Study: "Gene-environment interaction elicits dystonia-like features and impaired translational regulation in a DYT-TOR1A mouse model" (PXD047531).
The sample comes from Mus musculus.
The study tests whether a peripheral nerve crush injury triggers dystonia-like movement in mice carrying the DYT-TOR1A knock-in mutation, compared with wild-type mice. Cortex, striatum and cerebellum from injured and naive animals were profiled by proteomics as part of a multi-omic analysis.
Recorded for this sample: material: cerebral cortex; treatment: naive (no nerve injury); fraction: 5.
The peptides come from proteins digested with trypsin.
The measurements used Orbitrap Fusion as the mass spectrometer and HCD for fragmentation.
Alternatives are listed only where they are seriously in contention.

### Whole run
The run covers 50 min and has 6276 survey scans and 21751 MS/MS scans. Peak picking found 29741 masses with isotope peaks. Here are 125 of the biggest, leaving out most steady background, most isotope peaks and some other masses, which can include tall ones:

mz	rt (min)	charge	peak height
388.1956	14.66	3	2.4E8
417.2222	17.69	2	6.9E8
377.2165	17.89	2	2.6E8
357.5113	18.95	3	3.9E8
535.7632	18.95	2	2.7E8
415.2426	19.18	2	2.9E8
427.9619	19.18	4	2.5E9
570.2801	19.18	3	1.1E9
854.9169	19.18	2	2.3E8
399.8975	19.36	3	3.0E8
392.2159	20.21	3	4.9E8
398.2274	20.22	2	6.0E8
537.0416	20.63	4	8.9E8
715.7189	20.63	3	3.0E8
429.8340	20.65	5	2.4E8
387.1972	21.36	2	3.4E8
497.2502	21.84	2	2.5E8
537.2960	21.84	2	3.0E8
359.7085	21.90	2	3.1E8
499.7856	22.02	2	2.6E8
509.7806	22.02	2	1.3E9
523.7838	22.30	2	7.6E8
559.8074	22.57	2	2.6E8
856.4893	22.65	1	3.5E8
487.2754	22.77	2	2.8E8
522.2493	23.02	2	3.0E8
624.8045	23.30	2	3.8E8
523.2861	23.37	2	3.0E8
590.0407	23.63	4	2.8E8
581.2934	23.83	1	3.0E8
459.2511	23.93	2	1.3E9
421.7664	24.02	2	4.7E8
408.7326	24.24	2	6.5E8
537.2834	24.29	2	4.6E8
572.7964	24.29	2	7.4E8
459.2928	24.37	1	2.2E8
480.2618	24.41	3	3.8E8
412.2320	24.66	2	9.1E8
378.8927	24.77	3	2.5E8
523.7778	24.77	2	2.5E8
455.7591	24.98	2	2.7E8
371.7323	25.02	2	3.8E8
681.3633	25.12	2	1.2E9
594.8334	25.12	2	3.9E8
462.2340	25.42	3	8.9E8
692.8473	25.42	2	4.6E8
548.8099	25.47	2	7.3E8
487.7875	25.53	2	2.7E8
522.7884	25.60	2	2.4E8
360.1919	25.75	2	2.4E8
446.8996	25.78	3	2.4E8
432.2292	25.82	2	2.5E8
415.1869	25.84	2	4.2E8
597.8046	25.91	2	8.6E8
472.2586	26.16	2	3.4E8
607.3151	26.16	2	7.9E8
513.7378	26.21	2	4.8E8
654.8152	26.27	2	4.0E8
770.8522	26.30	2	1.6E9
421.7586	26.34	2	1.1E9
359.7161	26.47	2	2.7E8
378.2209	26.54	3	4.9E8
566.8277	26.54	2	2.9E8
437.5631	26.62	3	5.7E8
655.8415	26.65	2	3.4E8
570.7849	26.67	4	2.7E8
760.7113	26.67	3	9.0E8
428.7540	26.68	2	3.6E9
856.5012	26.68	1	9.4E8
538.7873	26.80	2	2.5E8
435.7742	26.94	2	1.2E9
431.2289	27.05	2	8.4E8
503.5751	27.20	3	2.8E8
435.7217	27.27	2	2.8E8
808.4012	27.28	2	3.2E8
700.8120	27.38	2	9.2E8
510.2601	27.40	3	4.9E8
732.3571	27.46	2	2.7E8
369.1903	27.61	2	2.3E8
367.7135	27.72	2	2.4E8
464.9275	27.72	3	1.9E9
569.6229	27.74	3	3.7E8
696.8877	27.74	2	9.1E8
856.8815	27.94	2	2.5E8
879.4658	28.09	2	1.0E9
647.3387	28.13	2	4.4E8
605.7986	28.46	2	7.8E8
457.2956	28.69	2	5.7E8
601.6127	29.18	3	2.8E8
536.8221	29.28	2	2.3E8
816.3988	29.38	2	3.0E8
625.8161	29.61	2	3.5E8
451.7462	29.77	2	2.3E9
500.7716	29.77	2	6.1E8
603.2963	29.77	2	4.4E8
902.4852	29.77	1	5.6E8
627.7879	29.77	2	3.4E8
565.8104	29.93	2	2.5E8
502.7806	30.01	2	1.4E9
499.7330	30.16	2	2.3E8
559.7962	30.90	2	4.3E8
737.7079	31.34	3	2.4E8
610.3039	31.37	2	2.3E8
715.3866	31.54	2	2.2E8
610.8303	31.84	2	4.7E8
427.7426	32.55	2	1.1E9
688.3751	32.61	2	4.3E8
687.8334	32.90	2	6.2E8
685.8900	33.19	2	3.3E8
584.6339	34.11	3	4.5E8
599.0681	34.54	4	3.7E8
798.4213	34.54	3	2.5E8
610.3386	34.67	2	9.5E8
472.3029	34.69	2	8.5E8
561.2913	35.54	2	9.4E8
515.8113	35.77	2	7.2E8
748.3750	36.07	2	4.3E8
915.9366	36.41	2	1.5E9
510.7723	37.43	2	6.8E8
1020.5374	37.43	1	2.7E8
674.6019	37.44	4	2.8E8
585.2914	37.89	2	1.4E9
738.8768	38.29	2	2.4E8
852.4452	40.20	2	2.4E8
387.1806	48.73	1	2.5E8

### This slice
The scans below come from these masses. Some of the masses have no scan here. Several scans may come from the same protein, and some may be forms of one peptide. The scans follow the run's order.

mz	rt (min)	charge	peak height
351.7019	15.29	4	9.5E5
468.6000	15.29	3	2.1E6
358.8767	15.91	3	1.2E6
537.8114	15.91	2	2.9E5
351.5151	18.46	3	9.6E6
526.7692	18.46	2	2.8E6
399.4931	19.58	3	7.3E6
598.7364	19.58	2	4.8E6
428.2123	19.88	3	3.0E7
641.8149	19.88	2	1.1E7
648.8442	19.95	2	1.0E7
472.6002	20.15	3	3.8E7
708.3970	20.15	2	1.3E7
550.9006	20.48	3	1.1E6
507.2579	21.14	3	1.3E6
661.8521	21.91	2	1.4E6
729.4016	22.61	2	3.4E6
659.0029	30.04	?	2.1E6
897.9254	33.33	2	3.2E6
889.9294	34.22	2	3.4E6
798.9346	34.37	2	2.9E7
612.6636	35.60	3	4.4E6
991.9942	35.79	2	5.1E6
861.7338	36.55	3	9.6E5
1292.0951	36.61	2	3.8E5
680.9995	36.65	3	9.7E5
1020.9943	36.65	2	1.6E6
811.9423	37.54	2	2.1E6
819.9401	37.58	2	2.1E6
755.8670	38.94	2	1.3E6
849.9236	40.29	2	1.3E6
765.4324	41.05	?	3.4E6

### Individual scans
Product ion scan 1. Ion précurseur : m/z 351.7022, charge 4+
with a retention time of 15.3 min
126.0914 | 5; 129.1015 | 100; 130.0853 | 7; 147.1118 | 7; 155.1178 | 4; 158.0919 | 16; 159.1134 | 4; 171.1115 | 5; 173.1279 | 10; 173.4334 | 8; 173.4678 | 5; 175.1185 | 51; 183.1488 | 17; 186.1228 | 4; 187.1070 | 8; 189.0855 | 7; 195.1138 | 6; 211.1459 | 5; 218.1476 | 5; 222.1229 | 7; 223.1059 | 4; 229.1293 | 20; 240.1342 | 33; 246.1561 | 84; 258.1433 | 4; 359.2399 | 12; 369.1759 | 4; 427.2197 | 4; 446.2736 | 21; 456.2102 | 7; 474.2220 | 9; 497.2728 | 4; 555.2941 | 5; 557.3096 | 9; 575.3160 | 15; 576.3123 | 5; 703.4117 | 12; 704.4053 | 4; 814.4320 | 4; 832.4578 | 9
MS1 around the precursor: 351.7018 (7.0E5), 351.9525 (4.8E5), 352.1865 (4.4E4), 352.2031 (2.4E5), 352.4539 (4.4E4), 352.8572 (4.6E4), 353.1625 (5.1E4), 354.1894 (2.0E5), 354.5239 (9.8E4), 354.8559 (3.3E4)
Suggested sequence: KVSEKEKESIAR, 99%
Peak identities: 175.1185 is y1, 246.1561 is y2, 359.2399 is y3, 446.2736 is y4, 575.3160 is y5, 703.4117 is y6, 832.4578 is y7, 158.0919 is y1-17, 229.1293 is y2-17, 557.3096 is y5-18, 211.1459 is b2-17, 427.2197 is b4-17, 159.1134 is int(VS-28), 187.1070 is int(VS), 240.1342 is int(EK-18), 258.1433 is int(EK), 474.2220 is int(SEKE)

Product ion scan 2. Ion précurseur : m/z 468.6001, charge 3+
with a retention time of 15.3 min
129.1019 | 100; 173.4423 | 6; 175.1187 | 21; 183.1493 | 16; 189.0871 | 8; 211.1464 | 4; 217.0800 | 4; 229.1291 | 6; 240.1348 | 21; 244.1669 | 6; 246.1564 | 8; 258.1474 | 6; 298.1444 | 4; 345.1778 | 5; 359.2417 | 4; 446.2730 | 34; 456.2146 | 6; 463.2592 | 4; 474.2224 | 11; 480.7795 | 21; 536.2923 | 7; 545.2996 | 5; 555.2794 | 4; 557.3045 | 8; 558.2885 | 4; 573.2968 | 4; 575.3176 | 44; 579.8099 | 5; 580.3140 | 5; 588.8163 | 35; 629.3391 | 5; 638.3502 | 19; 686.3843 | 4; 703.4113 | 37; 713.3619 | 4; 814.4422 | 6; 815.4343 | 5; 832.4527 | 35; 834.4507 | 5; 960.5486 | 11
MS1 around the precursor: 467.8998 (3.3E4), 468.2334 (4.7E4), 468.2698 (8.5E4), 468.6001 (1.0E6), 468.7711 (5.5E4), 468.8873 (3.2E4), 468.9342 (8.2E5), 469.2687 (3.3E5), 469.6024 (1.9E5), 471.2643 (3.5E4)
Same neutral mass as scan 1, at another charge and at about the same time. Recurring here: that scan's y1, y2, y3, y4, y5, y6 and y7.
Suggested sequence: KVSEKEKESIAR, 99%
Peak identities: 175.1187 is y1, 246.1564 is y2, 359.2417 is y3, 446.2730 is y4, 575.3176 is y5, 703.4113 is y6, 832.4527 is y7, 960.5486 is y8, 480.7795 is y8^2+, 545.2996 is y9^2+, 588.8163 is y10^2+, 638.3502 is y11^2+, 229.1291 is y2-17, 557.3045 is y5-18, 558.2885 is y5-17, 686.3843 is y6-17, 814.4422 is y7-18, 815.4343 is y7-17, 536.2923 is y9-18^2+, 579.8099 is y10-18^2+, 629.3391 is y11-18^2+, 211.1464 is b2-17, 240.1348 is int(EK-18), 258.1474 is int(EK), 345.1778 is int(SEK), 474.2224 is int(SEKE), 580.3140 is y10-18^2+ isotope

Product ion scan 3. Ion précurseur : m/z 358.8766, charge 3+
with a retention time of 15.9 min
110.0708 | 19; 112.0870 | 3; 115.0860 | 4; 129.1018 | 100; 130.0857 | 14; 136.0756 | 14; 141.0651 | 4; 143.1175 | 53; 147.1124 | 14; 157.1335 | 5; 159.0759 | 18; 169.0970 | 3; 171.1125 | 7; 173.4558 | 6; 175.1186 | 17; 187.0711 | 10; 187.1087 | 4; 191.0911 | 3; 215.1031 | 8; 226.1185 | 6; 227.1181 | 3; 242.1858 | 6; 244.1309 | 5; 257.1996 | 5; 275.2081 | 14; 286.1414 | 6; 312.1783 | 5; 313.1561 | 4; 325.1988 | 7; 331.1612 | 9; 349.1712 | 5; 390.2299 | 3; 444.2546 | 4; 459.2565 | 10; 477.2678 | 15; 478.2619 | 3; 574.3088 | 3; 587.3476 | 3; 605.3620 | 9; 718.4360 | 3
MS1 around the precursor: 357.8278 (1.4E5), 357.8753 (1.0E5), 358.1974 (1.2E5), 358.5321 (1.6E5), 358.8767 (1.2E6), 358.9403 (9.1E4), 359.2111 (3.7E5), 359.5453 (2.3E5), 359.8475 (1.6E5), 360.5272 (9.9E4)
Suggested sequence: AVDALKSDKK, 99%
Peak identities: 147.1124 is y1, 275.2081 is y2, 390.2299 is y3, 477.2678 is y4, 605.3620 is y5, 718.4360 is y6, 171.1125 is b2, 286.1414 is b3, 129.1018 is y1-18, 130.0857 is y1-17, 187.1087 is y3-17^2+, 459.2565 is y4-18, 587.3476 is y5-18, 143.1175 is a2, 331.1612 is int(KSD)

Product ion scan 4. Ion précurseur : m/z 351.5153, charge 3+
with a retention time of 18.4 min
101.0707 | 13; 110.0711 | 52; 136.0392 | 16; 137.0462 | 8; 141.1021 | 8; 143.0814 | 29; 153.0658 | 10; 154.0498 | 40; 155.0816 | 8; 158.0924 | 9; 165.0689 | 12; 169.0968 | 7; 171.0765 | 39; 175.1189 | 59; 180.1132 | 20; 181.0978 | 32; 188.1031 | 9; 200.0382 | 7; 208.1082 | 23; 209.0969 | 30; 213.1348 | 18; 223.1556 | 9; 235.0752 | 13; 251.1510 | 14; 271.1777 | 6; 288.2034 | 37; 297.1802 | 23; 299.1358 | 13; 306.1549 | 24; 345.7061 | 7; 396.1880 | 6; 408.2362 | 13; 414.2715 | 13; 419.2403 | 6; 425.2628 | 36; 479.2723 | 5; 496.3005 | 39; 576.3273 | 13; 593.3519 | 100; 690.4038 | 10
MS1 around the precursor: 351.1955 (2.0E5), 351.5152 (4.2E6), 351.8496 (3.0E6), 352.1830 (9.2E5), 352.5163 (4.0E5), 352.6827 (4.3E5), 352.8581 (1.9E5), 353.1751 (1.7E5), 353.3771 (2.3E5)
Suggested sequence: SM[Oxidation]QPPAHLR, 99%
Peak identities: 175.1189 is y1, 288.2034 is y2, 425.2628 is y3, 213.1348 is y3^2+, 496.3005 is y4, 593.3519 is y5, 297.1802 is y5^2+, 690.4038 is y6, 345.7061 is y6^2+, 235.0752 is b2, 158.0924 is y1-17, 271.1777 is y2-17, 408.2362 is y3-17, 479.2723 is y4-17, 576.3273 is y5-17, 171.0765 is b2-64, 299.1358 is b3-64, 396.1880 is b4-64, 141.1021 is int(PA-28), 169.0968 is int(PA), 223.1556 is int(HL-28), 251.1510 is int(HL), 306.1549 is int(PAH), 419.2403 is int(PAHL), 101.0707 is immonium Q, 110.0711 is immonium H

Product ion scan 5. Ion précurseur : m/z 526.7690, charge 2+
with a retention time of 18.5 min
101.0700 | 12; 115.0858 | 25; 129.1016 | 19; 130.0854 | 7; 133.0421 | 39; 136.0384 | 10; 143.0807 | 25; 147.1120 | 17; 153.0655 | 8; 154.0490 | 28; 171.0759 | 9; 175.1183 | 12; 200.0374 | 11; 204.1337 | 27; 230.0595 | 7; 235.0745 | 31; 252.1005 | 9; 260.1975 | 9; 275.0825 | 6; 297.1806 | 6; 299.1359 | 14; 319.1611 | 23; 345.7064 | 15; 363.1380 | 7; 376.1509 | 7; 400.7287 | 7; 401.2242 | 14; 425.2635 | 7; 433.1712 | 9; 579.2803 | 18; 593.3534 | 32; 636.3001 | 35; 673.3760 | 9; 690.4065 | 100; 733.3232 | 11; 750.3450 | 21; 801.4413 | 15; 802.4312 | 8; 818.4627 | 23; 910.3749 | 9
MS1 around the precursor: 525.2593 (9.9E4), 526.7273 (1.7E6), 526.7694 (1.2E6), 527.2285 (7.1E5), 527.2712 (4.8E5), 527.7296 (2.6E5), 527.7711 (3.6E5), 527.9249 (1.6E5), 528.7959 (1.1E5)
The same neutral mass as scan 4, in a different charge state and at about the same time. Shared peaks include scan 4's b2, y1, y3, y5, y5^2+, y6 and y6^2+.
Suggested sequence: SM[Oxidation]QPPAHLR, 99%
Peak identities: 175.1183 is y1, 425.2635 is y3, 593.3534 is y5, 297.1806 is y5^2+, 690.4065 is y6, 345.7064 is y6^2+, 818.4627 is y7, 235.0745 is b2, 363.1380 is b3, 673.3760 is y6-17, 801.4413 is y7-17, 401.2242 is y7-17^2+, 171.0759 is b2-64, 299.1359 is b3-64, 101.0700 is immonium Q
Probable second peptide in the scan: AAC[Carbamidomethyl]NGPYDGK, 2+, precursor 526.73. Ions: 143.0807 is b2, 147.1120 is y1, 204.1337 is y2, 319.1611 is y3, 579.2803 is y5, 636.3001 is y6, 750.3450 is y7, 910.3749 is y8

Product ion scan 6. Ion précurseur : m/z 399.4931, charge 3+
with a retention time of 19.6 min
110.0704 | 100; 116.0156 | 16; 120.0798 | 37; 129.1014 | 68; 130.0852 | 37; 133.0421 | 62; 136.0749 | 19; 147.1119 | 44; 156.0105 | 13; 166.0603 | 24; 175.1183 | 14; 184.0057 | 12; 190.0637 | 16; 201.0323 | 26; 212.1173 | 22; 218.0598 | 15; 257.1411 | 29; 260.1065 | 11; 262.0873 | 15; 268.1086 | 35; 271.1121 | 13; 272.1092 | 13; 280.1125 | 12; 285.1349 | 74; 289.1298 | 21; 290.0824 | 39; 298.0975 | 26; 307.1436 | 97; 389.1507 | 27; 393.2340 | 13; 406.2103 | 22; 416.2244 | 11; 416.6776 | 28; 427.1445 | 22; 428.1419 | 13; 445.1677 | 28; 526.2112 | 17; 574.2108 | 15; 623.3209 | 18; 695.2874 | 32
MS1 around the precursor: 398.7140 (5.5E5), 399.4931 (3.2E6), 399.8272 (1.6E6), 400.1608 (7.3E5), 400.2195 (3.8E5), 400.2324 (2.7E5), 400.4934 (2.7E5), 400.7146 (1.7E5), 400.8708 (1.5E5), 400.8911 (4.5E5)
Suggested sequence: GC[Carbamidomethyl]FHC[Carbamidomethyl]EVC[Carbamidomethyl]K, 99%
Peak identities: 147.1119 is y1, 307.1436 is y2, 406.2103 is y3, 695.2874 is y5, 416.6776 is y6^2+, 218.0598 is b2, 129.1014 is y1-18, 130.0852 is y1-17, 190.0637 is a2, 389.1507 is int(C[Carbamidomethyl]EV), 445.1677 is int(C[Carbamidomethyl]FH), 526.2112 is int(HC[Carbamidomethyl]EV), 574.2108 is int(FHC[Carbamidomethyl]E), 110.0704 is immonium H, 120.0798 is immonium F, 133.0421 is immonium C(cam)

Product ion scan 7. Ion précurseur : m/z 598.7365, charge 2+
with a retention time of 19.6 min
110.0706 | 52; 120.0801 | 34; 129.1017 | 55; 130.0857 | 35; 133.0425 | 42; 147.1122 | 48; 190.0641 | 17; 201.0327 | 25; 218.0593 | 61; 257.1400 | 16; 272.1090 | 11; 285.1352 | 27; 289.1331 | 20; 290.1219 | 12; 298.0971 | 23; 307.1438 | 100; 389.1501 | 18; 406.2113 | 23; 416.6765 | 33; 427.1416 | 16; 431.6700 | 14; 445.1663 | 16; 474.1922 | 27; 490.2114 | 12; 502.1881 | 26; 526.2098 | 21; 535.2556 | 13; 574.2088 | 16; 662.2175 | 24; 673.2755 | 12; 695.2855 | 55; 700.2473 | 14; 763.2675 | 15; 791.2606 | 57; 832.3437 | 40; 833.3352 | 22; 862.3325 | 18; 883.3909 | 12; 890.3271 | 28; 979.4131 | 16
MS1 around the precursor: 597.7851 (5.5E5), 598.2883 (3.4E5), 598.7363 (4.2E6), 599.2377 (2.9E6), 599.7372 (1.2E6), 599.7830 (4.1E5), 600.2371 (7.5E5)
The same neutral mass as scan 6, in a different charge state and at about the same time. Recurring here: scan 6's b2, y1, y2, y3, y5 and y6^2+.
Suggested sequence: GC[Carbamidomethyl]FHC[Carbamidomethyl]EVC[Carbamidomethyl]K, 99%
Peak identities: 147.1122 is y1, 307.1438 is y2, 406.2113 is y3, 535.2556 is y4, 695.2855 is y5, 832.3437 is y6, 416.6765 is y6^2+, 979.4131 is y7, 490.2114 is y7^2+, 218.0593 is b2, 502.1881 is b4, 662.2175 is b5, 791.2606 is b6, 890.3271 is b7, 129.1017 is y1-18, 130.0857 is y1-17, 289.1331 is y2-18, 190.0641 is a2, 474.1922 is a4, 763.2675 is a6, 862.3325 is a7, 257.1400 is int(FH-28), 285.1352 is int(FH), 298.0971 is int(HC[Carbamidomethyl]), 389.1501 is int(C[Carbamidomethyl]EV), 427.1416 is int(HC[Carbamidomethyl]E), 445.1663 is int(C[Carbamidomethyl]FH), 526.2098 is int(HC[Carbamidomethyl]EV), 574.2088 is int(FHC[Carbamidomethyl]E), 110.0706 is immonium H, 120.0801 is immonium F, 133.0425 is immonium C(cam)

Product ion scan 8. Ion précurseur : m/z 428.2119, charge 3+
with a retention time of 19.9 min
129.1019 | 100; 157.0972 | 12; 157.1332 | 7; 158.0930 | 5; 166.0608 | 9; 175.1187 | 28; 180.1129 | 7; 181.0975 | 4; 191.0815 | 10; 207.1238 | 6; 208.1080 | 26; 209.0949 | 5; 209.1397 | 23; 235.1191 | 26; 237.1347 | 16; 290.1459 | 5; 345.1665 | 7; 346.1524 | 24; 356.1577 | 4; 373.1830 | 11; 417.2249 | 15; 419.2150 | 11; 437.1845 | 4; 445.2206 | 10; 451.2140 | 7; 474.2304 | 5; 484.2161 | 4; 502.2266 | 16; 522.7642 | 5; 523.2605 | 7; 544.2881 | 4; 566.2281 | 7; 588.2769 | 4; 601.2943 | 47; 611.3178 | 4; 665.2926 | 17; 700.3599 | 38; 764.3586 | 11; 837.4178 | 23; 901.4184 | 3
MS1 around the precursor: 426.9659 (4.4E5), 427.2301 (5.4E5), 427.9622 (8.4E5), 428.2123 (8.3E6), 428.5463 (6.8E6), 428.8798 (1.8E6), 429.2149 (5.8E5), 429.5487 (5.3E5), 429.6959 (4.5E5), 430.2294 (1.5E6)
Suggested sequence: GVQPHVVEM[Oxidation]DR, 99%
Peak identities: 175.1187 is y1, 290.1459 is y2, 437.1845 is y3, 566.2281 is y4, 665.2926 is y5, 764.3586 is y6, 901.4184 is y7, 451.2140 is y7^2+, 157.0972 is b2, 158.0930 is y1-17, 373.1830 is y3-64, 502.2266 is y4-64, 601.2943 is y5-64, 700.3599 is y6-64, 837.4178 is y7-64, 419.2150 is y7-64^2+, 129.1019 is a2

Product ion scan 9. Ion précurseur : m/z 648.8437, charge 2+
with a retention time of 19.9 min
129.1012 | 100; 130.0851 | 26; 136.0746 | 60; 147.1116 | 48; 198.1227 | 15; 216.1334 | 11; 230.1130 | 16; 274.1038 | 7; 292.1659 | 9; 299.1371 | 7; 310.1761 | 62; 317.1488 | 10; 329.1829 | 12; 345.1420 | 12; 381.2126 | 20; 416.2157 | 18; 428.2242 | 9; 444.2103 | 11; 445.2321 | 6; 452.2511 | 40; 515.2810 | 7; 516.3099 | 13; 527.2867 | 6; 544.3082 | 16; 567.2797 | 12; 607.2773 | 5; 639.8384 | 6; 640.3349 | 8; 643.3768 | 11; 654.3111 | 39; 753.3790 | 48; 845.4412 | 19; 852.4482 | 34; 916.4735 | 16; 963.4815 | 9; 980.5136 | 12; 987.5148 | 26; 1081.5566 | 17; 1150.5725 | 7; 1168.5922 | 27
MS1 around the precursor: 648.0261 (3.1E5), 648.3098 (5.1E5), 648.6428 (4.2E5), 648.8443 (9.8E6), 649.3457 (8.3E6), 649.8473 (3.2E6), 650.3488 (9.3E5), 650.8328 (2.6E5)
Suggested sequence: KSTQVVSDAAYK, 99%
Peak identities: 147.1116 is y1, 310.1761 is y2, 381.2126 is y3, 452.2511 is y4, 567.2797 is y5, 654.3111 is y6, 753.3790 is y7, 852.4482 is y8, 980.5136 is y9, 1081.5566 is y10, 1168.5922 is y11, 216.1334 is b2, 544.3082 is b5, 643.3768 is b6, 845.4412 is b8, 916.4735 is b9, 987.5148 is b10, 1150.5725 is b11, 129.1012 is y1-18, 130.0851 is y1-17, 292.1659 is y2-18, 963.4815 is y9-17, 198.1227 is b2-18, 527.2867 is b5-17, 639.8384 is p-18^2+, 640.3349 is p-17^2+, 230.1130 is int(TQ), 274.1038 is int(SDA), 299.1371 is int(STQ-18), 317.1488 is int(STQ), 329.1829 is int(TQV), 345.1420 is int(SDAA), 416.2157 is int(STQV), 136.0746 is immonium Y

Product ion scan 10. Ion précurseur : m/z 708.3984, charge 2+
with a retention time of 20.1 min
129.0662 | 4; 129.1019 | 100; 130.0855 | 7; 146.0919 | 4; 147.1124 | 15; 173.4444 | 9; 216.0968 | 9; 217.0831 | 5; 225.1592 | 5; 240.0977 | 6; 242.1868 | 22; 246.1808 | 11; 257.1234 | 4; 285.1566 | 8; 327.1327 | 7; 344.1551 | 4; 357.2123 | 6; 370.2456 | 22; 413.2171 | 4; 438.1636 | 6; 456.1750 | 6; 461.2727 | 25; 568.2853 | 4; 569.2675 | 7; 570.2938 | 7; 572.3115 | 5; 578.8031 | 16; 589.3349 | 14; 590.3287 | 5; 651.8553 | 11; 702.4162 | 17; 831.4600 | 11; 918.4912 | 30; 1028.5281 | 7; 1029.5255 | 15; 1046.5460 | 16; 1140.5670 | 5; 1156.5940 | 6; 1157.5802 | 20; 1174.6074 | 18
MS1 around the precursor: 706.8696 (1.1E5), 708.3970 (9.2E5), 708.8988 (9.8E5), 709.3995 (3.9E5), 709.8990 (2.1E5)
Suggested sequence: LKQQSELQSQVK, 99%
Peak identities: 147.1124 is y1, 246.1808 is y2, 461.2727 is y4, 589.3349 is y5, 702.4162 is y6, 831.4600 is y7, 918.4912 is y8, 1046.5460 is y9, 1174.6074 is y10, 651.8553 is y11^2+, 242.1868 is b2, 370.2456 is b3, 129.1019 is y1-18, 130.0855 is y1-17, 357.2123 is y3-17, 1029.5255 is y9-17, 1156.5940 is y10-18, 1157.5802 is y10-17, 578.8031 is y10-18^2+, 225.1592 is b2-17, 216.0968 is int(QS), 217.0831 is int(SE), 257.1234 is int(QQ), 344.1551 is int(QQS)

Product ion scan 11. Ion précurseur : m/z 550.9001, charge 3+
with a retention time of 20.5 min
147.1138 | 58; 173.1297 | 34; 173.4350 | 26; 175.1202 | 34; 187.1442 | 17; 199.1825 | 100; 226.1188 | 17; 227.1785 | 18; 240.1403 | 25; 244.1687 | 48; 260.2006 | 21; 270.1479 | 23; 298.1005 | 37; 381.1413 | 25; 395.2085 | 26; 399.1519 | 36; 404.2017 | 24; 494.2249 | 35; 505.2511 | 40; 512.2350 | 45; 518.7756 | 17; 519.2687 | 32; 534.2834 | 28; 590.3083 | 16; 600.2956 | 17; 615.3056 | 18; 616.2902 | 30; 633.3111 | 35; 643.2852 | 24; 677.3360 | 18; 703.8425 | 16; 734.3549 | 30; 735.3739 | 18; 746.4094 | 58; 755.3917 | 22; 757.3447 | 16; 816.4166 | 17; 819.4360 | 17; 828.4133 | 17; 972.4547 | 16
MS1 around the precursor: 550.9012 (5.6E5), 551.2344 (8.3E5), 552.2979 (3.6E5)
Suggested sequence: C[Carbamidomethyl]HTIMNC[Carbamidomethyl]TQTC[Carbamidomethyl]PK, 99%
Peak identities: 147.1138 is y1, 244.1687 is y2, 404.2017 is y3, 505.2511 is y4, 633.3111 is y5, 734.3549 is y6, 298.1005 is b2, 399.1519 is b3, 512.2350 is b4, 615.3056 is y5-18, 616.2902 is y5-17, 381.1413 is b3-18, 494.2249 is b4-18

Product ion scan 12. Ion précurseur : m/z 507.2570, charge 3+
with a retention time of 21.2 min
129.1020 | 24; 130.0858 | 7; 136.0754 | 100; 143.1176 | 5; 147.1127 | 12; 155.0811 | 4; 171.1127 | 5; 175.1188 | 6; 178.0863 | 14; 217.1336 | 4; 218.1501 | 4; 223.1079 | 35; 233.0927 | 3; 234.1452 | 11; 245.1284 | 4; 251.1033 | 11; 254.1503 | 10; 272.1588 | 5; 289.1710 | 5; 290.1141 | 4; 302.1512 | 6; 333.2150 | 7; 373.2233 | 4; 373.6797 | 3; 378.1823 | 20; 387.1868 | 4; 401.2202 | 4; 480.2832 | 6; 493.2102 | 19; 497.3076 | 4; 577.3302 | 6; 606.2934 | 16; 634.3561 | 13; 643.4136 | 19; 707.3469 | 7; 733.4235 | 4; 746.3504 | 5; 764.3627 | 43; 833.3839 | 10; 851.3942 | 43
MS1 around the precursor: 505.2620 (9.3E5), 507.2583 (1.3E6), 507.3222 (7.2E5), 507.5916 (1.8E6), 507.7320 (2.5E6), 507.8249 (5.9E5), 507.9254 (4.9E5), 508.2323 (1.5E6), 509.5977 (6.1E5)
Suggested sequence: AKM[Oxidation]HSSEVGPFVSK, 90%
Peak identities: 147.1127 is y1, 234.1452 is y2, 333.2150 is y3, 480.2832 is y4, 577.3302 is y5, 289.1710 is y5^2+, 634.3561 is y6, 733.4235 is y7, 129.1020 is y1-18, 130.0858 is y1-17

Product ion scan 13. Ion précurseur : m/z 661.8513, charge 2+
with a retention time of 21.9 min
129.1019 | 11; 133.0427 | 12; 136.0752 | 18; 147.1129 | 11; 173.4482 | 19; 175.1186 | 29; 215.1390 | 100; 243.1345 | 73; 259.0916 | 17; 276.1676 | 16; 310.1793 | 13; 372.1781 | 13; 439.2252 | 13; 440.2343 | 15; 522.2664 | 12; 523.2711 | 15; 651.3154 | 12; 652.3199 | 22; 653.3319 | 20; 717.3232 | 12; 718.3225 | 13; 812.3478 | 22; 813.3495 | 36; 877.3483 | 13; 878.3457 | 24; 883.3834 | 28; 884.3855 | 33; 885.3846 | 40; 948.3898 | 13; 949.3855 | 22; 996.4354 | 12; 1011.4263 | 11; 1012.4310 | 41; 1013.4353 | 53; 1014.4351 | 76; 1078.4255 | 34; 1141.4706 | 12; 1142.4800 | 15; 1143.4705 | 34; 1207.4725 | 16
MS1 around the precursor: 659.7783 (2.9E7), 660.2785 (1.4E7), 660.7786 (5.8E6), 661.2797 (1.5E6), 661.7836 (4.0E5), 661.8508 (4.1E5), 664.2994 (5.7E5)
Suggested sequence: unknown

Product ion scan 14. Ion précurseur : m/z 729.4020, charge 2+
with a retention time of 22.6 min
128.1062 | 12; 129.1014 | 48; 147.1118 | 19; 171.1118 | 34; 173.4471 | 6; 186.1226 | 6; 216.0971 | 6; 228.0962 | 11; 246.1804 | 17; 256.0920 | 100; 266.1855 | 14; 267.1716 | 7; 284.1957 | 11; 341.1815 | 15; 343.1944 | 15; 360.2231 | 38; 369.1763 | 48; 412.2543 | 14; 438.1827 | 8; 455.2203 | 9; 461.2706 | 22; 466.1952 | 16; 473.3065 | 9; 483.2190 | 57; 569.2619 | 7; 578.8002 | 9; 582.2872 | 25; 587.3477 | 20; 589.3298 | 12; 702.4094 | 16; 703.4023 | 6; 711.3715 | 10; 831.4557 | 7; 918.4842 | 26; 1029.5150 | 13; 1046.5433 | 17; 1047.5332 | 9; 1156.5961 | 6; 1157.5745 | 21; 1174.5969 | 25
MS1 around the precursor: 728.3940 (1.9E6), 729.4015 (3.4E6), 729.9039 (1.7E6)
Compared with scan 10, this peptide measures about 42.01 Da heavier. Shared peaks include that scan's y2, y4, y5, y6, y7, y8, y9 and y10. Moved by the same mass: that scan's b2 to 284.1957, b3 to 412.2543.
Suggested sequence: LK[Acetyl]QQSELQSQVK, 75% or [Acetyl]-LKQQSELQSQVK, 25%
Peak identities, assuming the first: 147.1118 is y1, 246.1804 is y2, 461.2706 is y4, 589.3298 is y5, 702.4094 is y6, 831.4557 is y7, 918.4842 is y8, 1046.5433 is y9, 1174.5969 is y10, 284.1957 is b2, 412.2543 is b3, 129.1014 is y1-18, 343.1944 is y6-17^2+, 1029.5150 is y9-17, 1156.5961 is y10-18, 1157.5745 is y10-17, 578.8002 is y10-18^2+, 266.1855 is b2-18, 267.1716 is b2-17

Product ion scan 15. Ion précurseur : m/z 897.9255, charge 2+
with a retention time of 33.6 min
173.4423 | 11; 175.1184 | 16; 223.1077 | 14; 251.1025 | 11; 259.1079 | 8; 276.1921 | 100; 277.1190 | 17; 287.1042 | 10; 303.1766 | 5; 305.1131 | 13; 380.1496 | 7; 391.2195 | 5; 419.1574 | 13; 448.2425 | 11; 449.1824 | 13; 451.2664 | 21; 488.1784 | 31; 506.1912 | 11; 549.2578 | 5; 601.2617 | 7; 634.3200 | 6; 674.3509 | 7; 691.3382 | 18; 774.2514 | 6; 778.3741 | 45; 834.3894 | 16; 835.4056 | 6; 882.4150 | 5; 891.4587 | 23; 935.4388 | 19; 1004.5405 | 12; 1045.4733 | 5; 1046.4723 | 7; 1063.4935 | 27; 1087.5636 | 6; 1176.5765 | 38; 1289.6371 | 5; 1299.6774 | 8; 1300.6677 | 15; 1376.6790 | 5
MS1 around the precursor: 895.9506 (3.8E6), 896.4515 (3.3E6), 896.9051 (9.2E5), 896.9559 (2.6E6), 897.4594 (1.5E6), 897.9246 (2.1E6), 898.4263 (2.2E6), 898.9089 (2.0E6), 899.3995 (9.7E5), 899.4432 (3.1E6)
Suggested sequence: [Acetyl]-DFNSIIQTC[Carbamidomethyl]SGNIQR, 80%
Peak identities: 175.1184 is y1, 303.1766 is y2, 674.3509 is y6, 834.3894 is y7, 935.4388 is y8, 1063.4935 is y9, 1176.5765 is y10, 1376.6790 is y12, 305.1131 is b2, 419.1574 is b3, 506.1912 is b4, 1045.4733 is y9-18, 1046.4723 is y9-17, 287.1042 is b2-18, 488.1784 is b4-18, 601.2617 is b5-18, 277.1190 is a2

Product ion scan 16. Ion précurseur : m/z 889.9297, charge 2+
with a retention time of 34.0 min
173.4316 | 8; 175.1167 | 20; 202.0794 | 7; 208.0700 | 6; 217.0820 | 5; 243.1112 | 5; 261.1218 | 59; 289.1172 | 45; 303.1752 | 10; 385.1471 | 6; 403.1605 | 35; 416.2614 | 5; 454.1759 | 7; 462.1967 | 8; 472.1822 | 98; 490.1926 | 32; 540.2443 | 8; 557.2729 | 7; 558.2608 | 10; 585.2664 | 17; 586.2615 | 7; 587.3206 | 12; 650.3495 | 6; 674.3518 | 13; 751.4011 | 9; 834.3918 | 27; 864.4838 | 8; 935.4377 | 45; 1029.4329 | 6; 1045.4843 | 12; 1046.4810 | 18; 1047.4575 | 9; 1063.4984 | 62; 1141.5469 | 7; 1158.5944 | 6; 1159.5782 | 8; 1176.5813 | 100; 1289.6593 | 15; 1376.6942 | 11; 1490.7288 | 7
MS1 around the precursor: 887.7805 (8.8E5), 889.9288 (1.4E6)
Suggested sequence: [Delta:H(2)C(2)]-DFNSIIQTC[Carbamidomethyl]SGNIQR, 80%
Peak identities: 175.1167 is y1, 303.1752 is y2, 416.2614 is y3, 587.3206 is y5, 674.3518 is y6, 834.3918 is y7, 935.4377 is y8, 1063.4984 is y9, 1176.5813 is y10, 1289.6593 is y11, 1376.6942 is y12, 1490.7288 is y13, 289.1172 is b2, 403.1605 is b3, 490.1926 is b4, 1045.4843 is y9-18, 1046.4810 is y9-17, 385.1471 is b3-18, 472.1822 is b4-18, 585.2664 is b5-18, 586.2615 is b5-17, 261.1218 is a2, 462.1967 is a4

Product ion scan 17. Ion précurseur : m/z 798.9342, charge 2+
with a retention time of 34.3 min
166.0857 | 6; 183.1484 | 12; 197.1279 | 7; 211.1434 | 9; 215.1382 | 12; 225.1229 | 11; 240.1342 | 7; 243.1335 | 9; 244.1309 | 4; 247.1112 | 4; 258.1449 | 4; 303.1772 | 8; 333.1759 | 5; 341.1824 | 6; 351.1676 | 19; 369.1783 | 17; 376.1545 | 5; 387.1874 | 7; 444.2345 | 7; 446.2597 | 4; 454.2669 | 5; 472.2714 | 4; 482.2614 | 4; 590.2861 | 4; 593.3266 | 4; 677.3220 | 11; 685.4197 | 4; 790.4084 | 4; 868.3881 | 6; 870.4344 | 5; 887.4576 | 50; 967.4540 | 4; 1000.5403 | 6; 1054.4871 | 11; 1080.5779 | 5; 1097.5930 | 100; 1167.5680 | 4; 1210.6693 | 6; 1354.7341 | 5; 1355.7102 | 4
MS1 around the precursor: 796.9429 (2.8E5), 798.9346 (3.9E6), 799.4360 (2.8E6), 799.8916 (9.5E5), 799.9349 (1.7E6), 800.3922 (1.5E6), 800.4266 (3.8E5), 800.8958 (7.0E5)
Suggested sequence: ELGSLPLPLSASEQR, 99%
Peak identities: 303.1772 is y2, 590.2861 is y5, 677.3220 is y6, 790.4084 is y7, 887.4576 is y8, 444.2345 is y8^2+, 1000.5403 is y9, 1097.5930 is y10, 1210.6693 is y11, 1354.7341 is y13, 243.1335 is b2, 387.1874 is b4, 870.4344 is y8-17, 1080.5779 is y10-17, 225.1229 is b2-18, 369.1783 is b4-18, 482.2614 is b5-18, 215.1382 is a2, 183.1484 is int(LP-28), 211.1434 is int(LP), 240.1342 is int(LGS-18), 258.1449 is int(LGS)

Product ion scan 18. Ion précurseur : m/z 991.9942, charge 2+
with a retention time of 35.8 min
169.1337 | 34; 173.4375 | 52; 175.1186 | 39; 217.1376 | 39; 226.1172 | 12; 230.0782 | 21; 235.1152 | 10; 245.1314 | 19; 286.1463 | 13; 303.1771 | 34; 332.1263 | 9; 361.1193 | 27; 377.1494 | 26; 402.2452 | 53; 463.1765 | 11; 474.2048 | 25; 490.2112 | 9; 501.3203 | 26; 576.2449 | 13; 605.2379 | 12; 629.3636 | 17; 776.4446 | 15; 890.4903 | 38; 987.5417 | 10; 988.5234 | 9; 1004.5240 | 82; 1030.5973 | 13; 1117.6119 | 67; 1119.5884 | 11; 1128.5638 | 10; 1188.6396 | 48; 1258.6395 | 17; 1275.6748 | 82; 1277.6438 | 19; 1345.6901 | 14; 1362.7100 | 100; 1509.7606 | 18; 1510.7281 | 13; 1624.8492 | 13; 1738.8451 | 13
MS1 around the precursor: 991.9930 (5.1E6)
Suggested sequence: LMNDFSSALNNFQVVQR, 99%
Peak identities: 175.1186 is y1, 303.1771 is y2, 402.2452 is y3, 501.3203 is y4, 629.3636 is y5, 776.4446 is y6, 890.4903 is y7, 1004.5240 is y8, 1117.6119 is y9, 1188.6396 is y10, 1275.6748 is y11, 1362.7100 is y12, 1509.7606 is y13, 1738.8451 is y15, 245.1314 is b2, 474.2048 is b4, 286.1463 is y2-17, 1258.6395 is y11-17, 1345.6901 is y12-17, 217.1376 is a2, 230.0782 is int(ND), 361.1193 is int(MND)

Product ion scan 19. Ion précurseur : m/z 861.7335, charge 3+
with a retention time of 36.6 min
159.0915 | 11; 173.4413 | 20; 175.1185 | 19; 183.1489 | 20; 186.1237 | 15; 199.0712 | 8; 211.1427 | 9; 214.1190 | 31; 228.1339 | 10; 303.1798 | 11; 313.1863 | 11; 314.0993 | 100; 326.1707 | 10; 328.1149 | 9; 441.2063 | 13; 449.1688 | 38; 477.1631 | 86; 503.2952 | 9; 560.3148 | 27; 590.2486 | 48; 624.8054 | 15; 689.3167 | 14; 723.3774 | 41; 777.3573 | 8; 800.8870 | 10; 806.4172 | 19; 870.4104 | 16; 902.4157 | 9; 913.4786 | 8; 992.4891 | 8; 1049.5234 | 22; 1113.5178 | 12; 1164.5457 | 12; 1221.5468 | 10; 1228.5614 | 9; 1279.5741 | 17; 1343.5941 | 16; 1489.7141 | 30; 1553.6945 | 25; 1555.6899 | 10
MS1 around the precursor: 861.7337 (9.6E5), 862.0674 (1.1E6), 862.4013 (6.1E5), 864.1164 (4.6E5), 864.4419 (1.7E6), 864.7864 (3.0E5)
Suggested sequence: [Delta:H(2)C(2)]-DGDYIVNVQPIDDGWM[Oxidation]YGTVQR, 90%
Peak identities: 175.1185 is y1, 303.1798 is y2, 503.2952 is y4, 560.3148 is y5, 723.3774 is y6, 870.4104 is y7, 1113.5178 is y9, 1228.5614 is y10, 1343.5941 is y11, 1553.6945 is y13, 777.3573 is y13^2+, 199.0712 is b2, 314.0993 is b3, 477.1631 is b4, 590.2486 is b5, 689.3167 is b6, 902.4157 is b8, 806.4172 is y7-64, 1049.5234 is y9-64, 1164.5457 is y10-64, 1279.5741 is y11-64, 1489.7141 is y13-64, 449.1688 is a4, 183.1489 is int(PI-28), 186.1237 is int(VN-28), 211.1427 is int(PI), 214.1190 is int(VN), 228.1339 is int(VQ), 313.1863 is int(VNV), 326.1707 is int(PID), 159.0915 is immonium W

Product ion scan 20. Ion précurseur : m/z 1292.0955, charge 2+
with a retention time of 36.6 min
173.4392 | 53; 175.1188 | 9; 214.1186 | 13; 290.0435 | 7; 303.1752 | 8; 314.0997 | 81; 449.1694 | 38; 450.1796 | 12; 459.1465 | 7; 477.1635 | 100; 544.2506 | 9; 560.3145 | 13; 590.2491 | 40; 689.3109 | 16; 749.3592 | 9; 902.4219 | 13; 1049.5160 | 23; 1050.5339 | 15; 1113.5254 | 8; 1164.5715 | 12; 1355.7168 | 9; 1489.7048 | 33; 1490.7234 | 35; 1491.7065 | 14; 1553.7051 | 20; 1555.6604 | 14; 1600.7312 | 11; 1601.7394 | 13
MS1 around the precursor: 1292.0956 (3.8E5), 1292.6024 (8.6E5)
Suggested sequence: [Delta:H(2)C(2)]-DGDYIVNVQPIDDGWM[Oxidation]YGTVQR, 35%
Peak identities: 175.1188 is y1, 303.1752 is y2, 560.3145 is y5, 1113.5254 is y9, 1553.7051 is y13, 314.0997 is b3, 477.1635 is b4, 590.2491 is b5, 689.3109 is b6, 902.4219 is b8, 1049.5160 is y9-64, 1489.7048 is y13-64, 459.1465 is b4-18, 449.1694 is a4, 214.1186 is int(VN)

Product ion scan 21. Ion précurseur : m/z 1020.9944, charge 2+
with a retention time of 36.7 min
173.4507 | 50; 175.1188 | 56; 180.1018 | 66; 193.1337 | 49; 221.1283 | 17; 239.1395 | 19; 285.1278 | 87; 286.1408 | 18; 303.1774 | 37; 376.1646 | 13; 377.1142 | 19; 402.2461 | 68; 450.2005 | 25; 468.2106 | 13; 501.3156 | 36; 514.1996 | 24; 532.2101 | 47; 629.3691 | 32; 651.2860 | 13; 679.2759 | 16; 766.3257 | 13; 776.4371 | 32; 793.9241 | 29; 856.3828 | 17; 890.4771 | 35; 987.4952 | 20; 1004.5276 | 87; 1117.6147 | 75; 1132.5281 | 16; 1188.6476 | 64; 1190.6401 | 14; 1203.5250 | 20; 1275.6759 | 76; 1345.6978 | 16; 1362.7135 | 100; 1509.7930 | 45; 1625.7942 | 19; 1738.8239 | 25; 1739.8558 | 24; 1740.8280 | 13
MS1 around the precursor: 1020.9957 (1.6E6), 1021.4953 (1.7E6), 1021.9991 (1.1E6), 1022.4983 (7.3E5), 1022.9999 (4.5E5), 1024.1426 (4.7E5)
Compared with scan 18, this peptide measures about 58.00 Da heavier. Recurring here: that scan's y6, y7, y8, y9, y10, y11, y12 and y13. Shifted by that mass: scan 18's b4 to 532.2101.
Suggested sequence: [Acetyl]-LM[Oxidation]NDFSSALNNFQVVQR, 85%
Peak identities: 175.1188 is y1, 303.1774 is y2, 402.2461 is y3, 501.3156 is y4, 629.3691 is y5, 776.4371 is y6, 890.4771 is y7, 1004.5276 is y8, 1117.6147 is y9, 1188.6476 is y10, 1275.6759 is y11, 1362.7135 is y12, 1509.7930 is y13, 532.2101 is b4, 679.2759 is b5, 1738.8239 is b15, 987.4952 is y8-17, 1345.6978 is y12-17, 239.1395 is b2-64, 285.1278 is b2-18, 468.2106 is b4-64, 514.1996 is b4-18, 376.1646 is int(NNF), 377.1142 is int(M[Oxidation]ND)

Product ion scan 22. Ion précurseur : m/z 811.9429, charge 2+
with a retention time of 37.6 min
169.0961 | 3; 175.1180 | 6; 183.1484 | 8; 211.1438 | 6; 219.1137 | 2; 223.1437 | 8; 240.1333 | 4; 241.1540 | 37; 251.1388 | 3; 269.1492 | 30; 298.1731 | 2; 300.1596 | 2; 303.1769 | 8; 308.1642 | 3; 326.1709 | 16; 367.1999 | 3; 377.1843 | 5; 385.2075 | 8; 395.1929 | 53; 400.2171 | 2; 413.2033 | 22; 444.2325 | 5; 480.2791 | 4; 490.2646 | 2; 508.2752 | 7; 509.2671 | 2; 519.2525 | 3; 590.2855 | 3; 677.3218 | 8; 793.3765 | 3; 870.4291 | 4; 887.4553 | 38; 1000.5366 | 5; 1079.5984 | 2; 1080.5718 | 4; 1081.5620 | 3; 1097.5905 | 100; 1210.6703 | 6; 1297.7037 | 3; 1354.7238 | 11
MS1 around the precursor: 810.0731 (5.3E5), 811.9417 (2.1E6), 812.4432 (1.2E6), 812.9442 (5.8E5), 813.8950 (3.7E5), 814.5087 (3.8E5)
Compared with scan 17, the neutral mass is about 26.02 Da heavier. Recurring here: that scan's y5, y6, y8, y8^2+, y9, y10, y11 and y13. Shifted by that mass: scan 17's b2 to 269.1492, b4 to 413.2033.
Suggested sequence: [Delta:H(2)C(2)]-ELGSLPLPLSASEQR, 85%
Peak identities: 175.1180 is y1, 303.1769 is y2, 519.2525 is y4, 590.2855 is y5, 677.3218 is y6, 887.4553 is y8, 444.2325 is y8^2+, 1000.5366 is y9, 1097.5905 is y10, 1210.6703 is y11, 1297.7037 is y12, 1354.7238 is y13, 269.1492 is b2, 326.1709 is b3, 413.2033 is b4, 870.4291 is y8-17, 1079.5984 is y10-18, 1080.5718 is y10-17, 251.1388 is b2-18, 308.1642 is b3-18, 395.1929 is b4-18, 508.2752 is b5-18, 241.1540 is a2, 298.1731 is a3, 385.2075 is a4, 183.1484 is int(LP-28), 211.1438 is int(LP)

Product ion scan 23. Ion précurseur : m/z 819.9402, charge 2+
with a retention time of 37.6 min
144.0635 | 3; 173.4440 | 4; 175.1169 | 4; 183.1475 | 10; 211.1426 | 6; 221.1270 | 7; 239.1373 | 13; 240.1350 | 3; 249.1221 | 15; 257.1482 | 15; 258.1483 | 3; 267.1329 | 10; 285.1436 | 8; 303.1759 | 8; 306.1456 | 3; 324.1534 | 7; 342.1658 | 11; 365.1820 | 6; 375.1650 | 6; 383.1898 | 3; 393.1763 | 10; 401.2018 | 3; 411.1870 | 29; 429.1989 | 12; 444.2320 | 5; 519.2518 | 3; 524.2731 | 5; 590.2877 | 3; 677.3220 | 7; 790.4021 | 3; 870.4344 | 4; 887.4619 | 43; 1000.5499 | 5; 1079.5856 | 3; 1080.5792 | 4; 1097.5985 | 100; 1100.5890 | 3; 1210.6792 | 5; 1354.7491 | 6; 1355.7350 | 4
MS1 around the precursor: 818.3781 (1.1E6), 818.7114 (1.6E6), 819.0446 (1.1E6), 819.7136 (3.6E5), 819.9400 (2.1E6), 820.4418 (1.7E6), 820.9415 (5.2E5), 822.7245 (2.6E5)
Compared with scan 17, the neutral mass is about 42.01 Da heavier. Shared peaks include that scan's y6, y7, y8, y8^2+, y9, y10, y11 and y13. Moved by the same mass: scan 17's b2 to 285.1436, b4 to 429.1989.
Suggested sequence: [Acetyl]-ELGSLPLPLSASEQR, 70%
Peak identities: 175.1169 is y1, 303.1759 is y2, 519.2518 is y4, 590.2877 is y5, 677.3220 is y6, 790.4021 is y7, 887.4619 is y8, 444.2320 is y8^2+, 1000.5499 is y9, 1097.5985 is y10, 1210.6792 is y11, 1354.7491 is y13, 285.1436 is b2, 342.1658 is b3, 429.1989 is b4, 870.4344 is y8-17, 1079.5856 is y10-18, 1080.5792 is y10-17, 267.1329 is b2-18, 324.1534 is b3-18, 411.1870 is b4-18, 524.2731 is b5-18, 144.0635 is a1, 257.1482 is a2, 401.2018 is a4, 183.1475 is int(LP-28), 211.1426 is int(LP)

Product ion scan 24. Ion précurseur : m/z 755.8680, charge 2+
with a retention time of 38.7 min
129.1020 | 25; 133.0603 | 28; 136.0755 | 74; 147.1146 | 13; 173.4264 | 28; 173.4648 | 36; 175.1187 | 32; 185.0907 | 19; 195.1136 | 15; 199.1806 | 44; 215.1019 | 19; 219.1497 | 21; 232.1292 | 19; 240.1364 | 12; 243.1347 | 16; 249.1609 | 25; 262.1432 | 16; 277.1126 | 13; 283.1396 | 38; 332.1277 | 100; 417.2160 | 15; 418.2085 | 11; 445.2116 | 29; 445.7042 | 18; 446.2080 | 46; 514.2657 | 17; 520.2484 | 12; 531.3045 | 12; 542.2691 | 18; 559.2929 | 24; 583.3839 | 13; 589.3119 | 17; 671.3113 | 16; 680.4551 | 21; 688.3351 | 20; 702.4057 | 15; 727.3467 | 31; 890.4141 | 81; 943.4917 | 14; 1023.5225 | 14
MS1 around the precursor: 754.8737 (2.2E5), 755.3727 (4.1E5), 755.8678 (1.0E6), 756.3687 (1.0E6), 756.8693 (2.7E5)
Suggested sequence: [Delta:H(2)C(2)]-TGM[Oxidation]LPANYIEFVN, 90%
Peak identities: 133.0603 is y1, 232.1292 is y2, 185.0907 is b2, 332.1277 is b3, 445.2116 is b4, 542.2691 is b5, 727.3467 is b7, 890.4141 is b8, 215.1019 is y2-17, 417.2160 is a4, 514.2657 is a5, 243.1347 is int(IE), 283.1396 is int(PAN), 688.3351 is int(PANYIE), 136.0755 is immonium Y

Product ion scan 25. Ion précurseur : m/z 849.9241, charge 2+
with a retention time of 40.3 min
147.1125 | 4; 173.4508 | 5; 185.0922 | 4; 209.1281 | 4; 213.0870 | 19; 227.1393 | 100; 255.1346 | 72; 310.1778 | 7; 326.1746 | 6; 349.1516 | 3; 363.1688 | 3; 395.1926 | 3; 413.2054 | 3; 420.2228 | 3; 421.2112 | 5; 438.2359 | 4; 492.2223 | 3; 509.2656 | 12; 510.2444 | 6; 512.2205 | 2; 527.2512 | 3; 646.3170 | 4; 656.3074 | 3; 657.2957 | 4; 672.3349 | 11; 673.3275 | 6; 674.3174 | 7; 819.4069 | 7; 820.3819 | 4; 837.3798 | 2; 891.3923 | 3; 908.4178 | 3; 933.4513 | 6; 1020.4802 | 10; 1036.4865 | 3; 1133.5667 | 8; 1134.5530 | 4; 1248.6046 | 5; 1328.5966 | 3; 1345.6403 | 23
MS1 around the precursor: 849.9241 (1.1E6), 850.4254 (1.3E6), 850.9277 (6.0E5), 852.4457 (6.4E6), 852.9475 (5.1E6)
Suggested sequence: [Delta:H(2)C(2)]-DLVPDLSNFYAQYK, 85%
Peak identities: 147.1125 is y1, 310.1778 is y2, 438.2359 is y3, 509.2656 is y4, 672.3349 is y5, 819.4069 is y6, 933.4513 is y7, 1020.4802 is y8, 1133.5667 is y9, 1248.6046 is y10, 1345.6403 is y11, 673.3275 is y11^2+, 255.1346 is b2, 420.2228 is y3-18, 421.2112 is y3-17, 227.1393 is a2, 185.0922 is int(PD-28), 213.0870 is int(PD), 326.1746 is int(PDL), 349.1516 is int(SNF), 363.1688 is int(YAQ), 413.2054 is int(PDLS), 527.2512 is int(PDLSN), 674.3174 is int(PDLSNF)

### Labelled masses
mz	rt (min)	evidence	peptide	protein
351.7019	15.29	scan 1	KVSEKEKESIAR	Stx12
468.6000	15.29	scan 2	KVSEKEKESIAR	Stx12
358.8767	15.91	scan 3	AVDALKSDKK	Auh
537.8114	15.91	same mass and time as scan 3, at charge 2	AVDALKSDKK	Auh
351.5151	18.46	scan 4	SM[Oxidation]QPPAHLR	Nebl
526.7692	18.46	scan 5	SM[Oxidation]QPPAHLR	Nebl
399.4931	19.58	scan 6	GC[Carbamidomethyl]FHC[Carbamidomethyl]EVC[Carbamidomethyl]K	Nebl
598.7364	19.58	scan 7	GC[Carbamidomethyl]FHC[Carbamidomethyl]EVC[Carbamidomethyl]K	Nebl
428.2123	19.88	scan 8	GVQPHVVEM[Oxidation]DR	Nebl
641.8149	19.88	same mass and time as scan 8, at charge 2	GVQPHVVEM[Oxidation]DR	Nebl
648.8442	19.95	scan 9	KSTQVVSDAAYK	Nebl
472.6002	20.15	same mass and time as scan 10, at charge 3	LKQQSELQSQVK	Nebl
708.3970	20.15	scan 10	LKQQSELQSQVK	Nebl
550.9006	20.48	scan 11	C[Carbamidomethyl]HTIMNC[Carbamidomethyl]TQTC[Carbamidomethyl]PK	Sdhb
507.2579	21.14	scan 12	AKM[Oxidation]HSSEVGPFVSK	Auh
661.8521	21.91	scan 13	not assigned	-
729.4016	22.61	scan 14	LK[Acetyl]QQSELQSQVK (site uncertain)	Nebl
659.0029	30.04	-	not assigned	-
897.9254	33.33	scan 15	[Acetyl]-DFNSIIQTC[Carbamidomethyl]SGNIQR (uncertain)	Stx12, if the peptide is right
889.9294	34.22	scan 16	[Delta:H(2)C(2)]-DFNSIIQTC[Carbamidomethyl]SGNIQR (uncertain)	Stx12, if the peptide is right
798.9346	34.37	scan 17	ELGSLPLPLSASEQR	Stx12
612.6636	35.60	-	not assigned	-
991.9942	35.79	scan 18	LMNDFSSALNNFQVVQR	Stx12
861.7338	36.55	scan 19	[Delta:H(2)C(2)]-DGDYIVNVQPIDDGWM[Oxidation]YGTVQR	Nebl
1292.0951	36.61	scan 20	[Delta:H(2)C(2)]-DGDYIVNVQPIDDGWM[Oxidation]YGTVQR (only a guess)	Nebl, if the peptide is right
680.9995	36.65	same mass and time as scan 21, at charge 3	[Acetyl]-LM[Oxidation]NDFSSALNNFQVVQR	Stx12
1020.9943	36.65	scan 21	[Acetyl]-LM[Oxidation]NDFSSALNNFQVVQR	Stx12
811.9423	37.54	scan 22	[Delta:H(2)C(2)]-ELGSLPLPLSASEQR	Stx12
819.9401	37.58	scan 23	[Acetyl]-ELGSLPLPLSASEQR (uncertain)	Stx12, if the peptide is right
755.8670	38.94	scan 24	[Delta:H(2)C(2)]-TGM[Oxidation]LPANYIEFVN	Nebl
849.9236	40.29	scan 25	[Delta:H(2)C(2)]-DLVPDLSNFYAQYK	Sdhb
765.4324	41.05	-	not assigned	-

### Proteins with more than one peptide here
- Scans 1, 2, 17, 18, 21 and 22: 3 peptides of Syntaxin-12 (Stx12, Q9ER00). These scans cover residues 83-97 and 106-134 of its 274 residues. Scans 15, 16 and 23 may belong here too.
- Scans 3 and 12: 2 peptides of Methylglutaconyl-CoA hydratase, mitochondrial (Auh, Q9JLZ3). These scans cover residues 89-98 and 122-135 of its 314 residues.
- Scans 4, 5, 6, 7, 8, 9, 10, 14, 19 and 24: 7 peptides of LIM zinc-binding domain-containing Nebulette (Nebl, Q9DC07). These scans cover residues 28-36, 74-85, 148-170, 205-213, 233-254 and 258-270 of its 270 residues. Scan 20 may belong here too.
- Scans 11 and 25: 2 peptides of Succinate dehydrogenase [ubiquinone] iron-sulfur subunit, mitochondrial (Sdhb, Q9CQA3). These scans cover residues 140-153 and 245-257 of its 282 residues.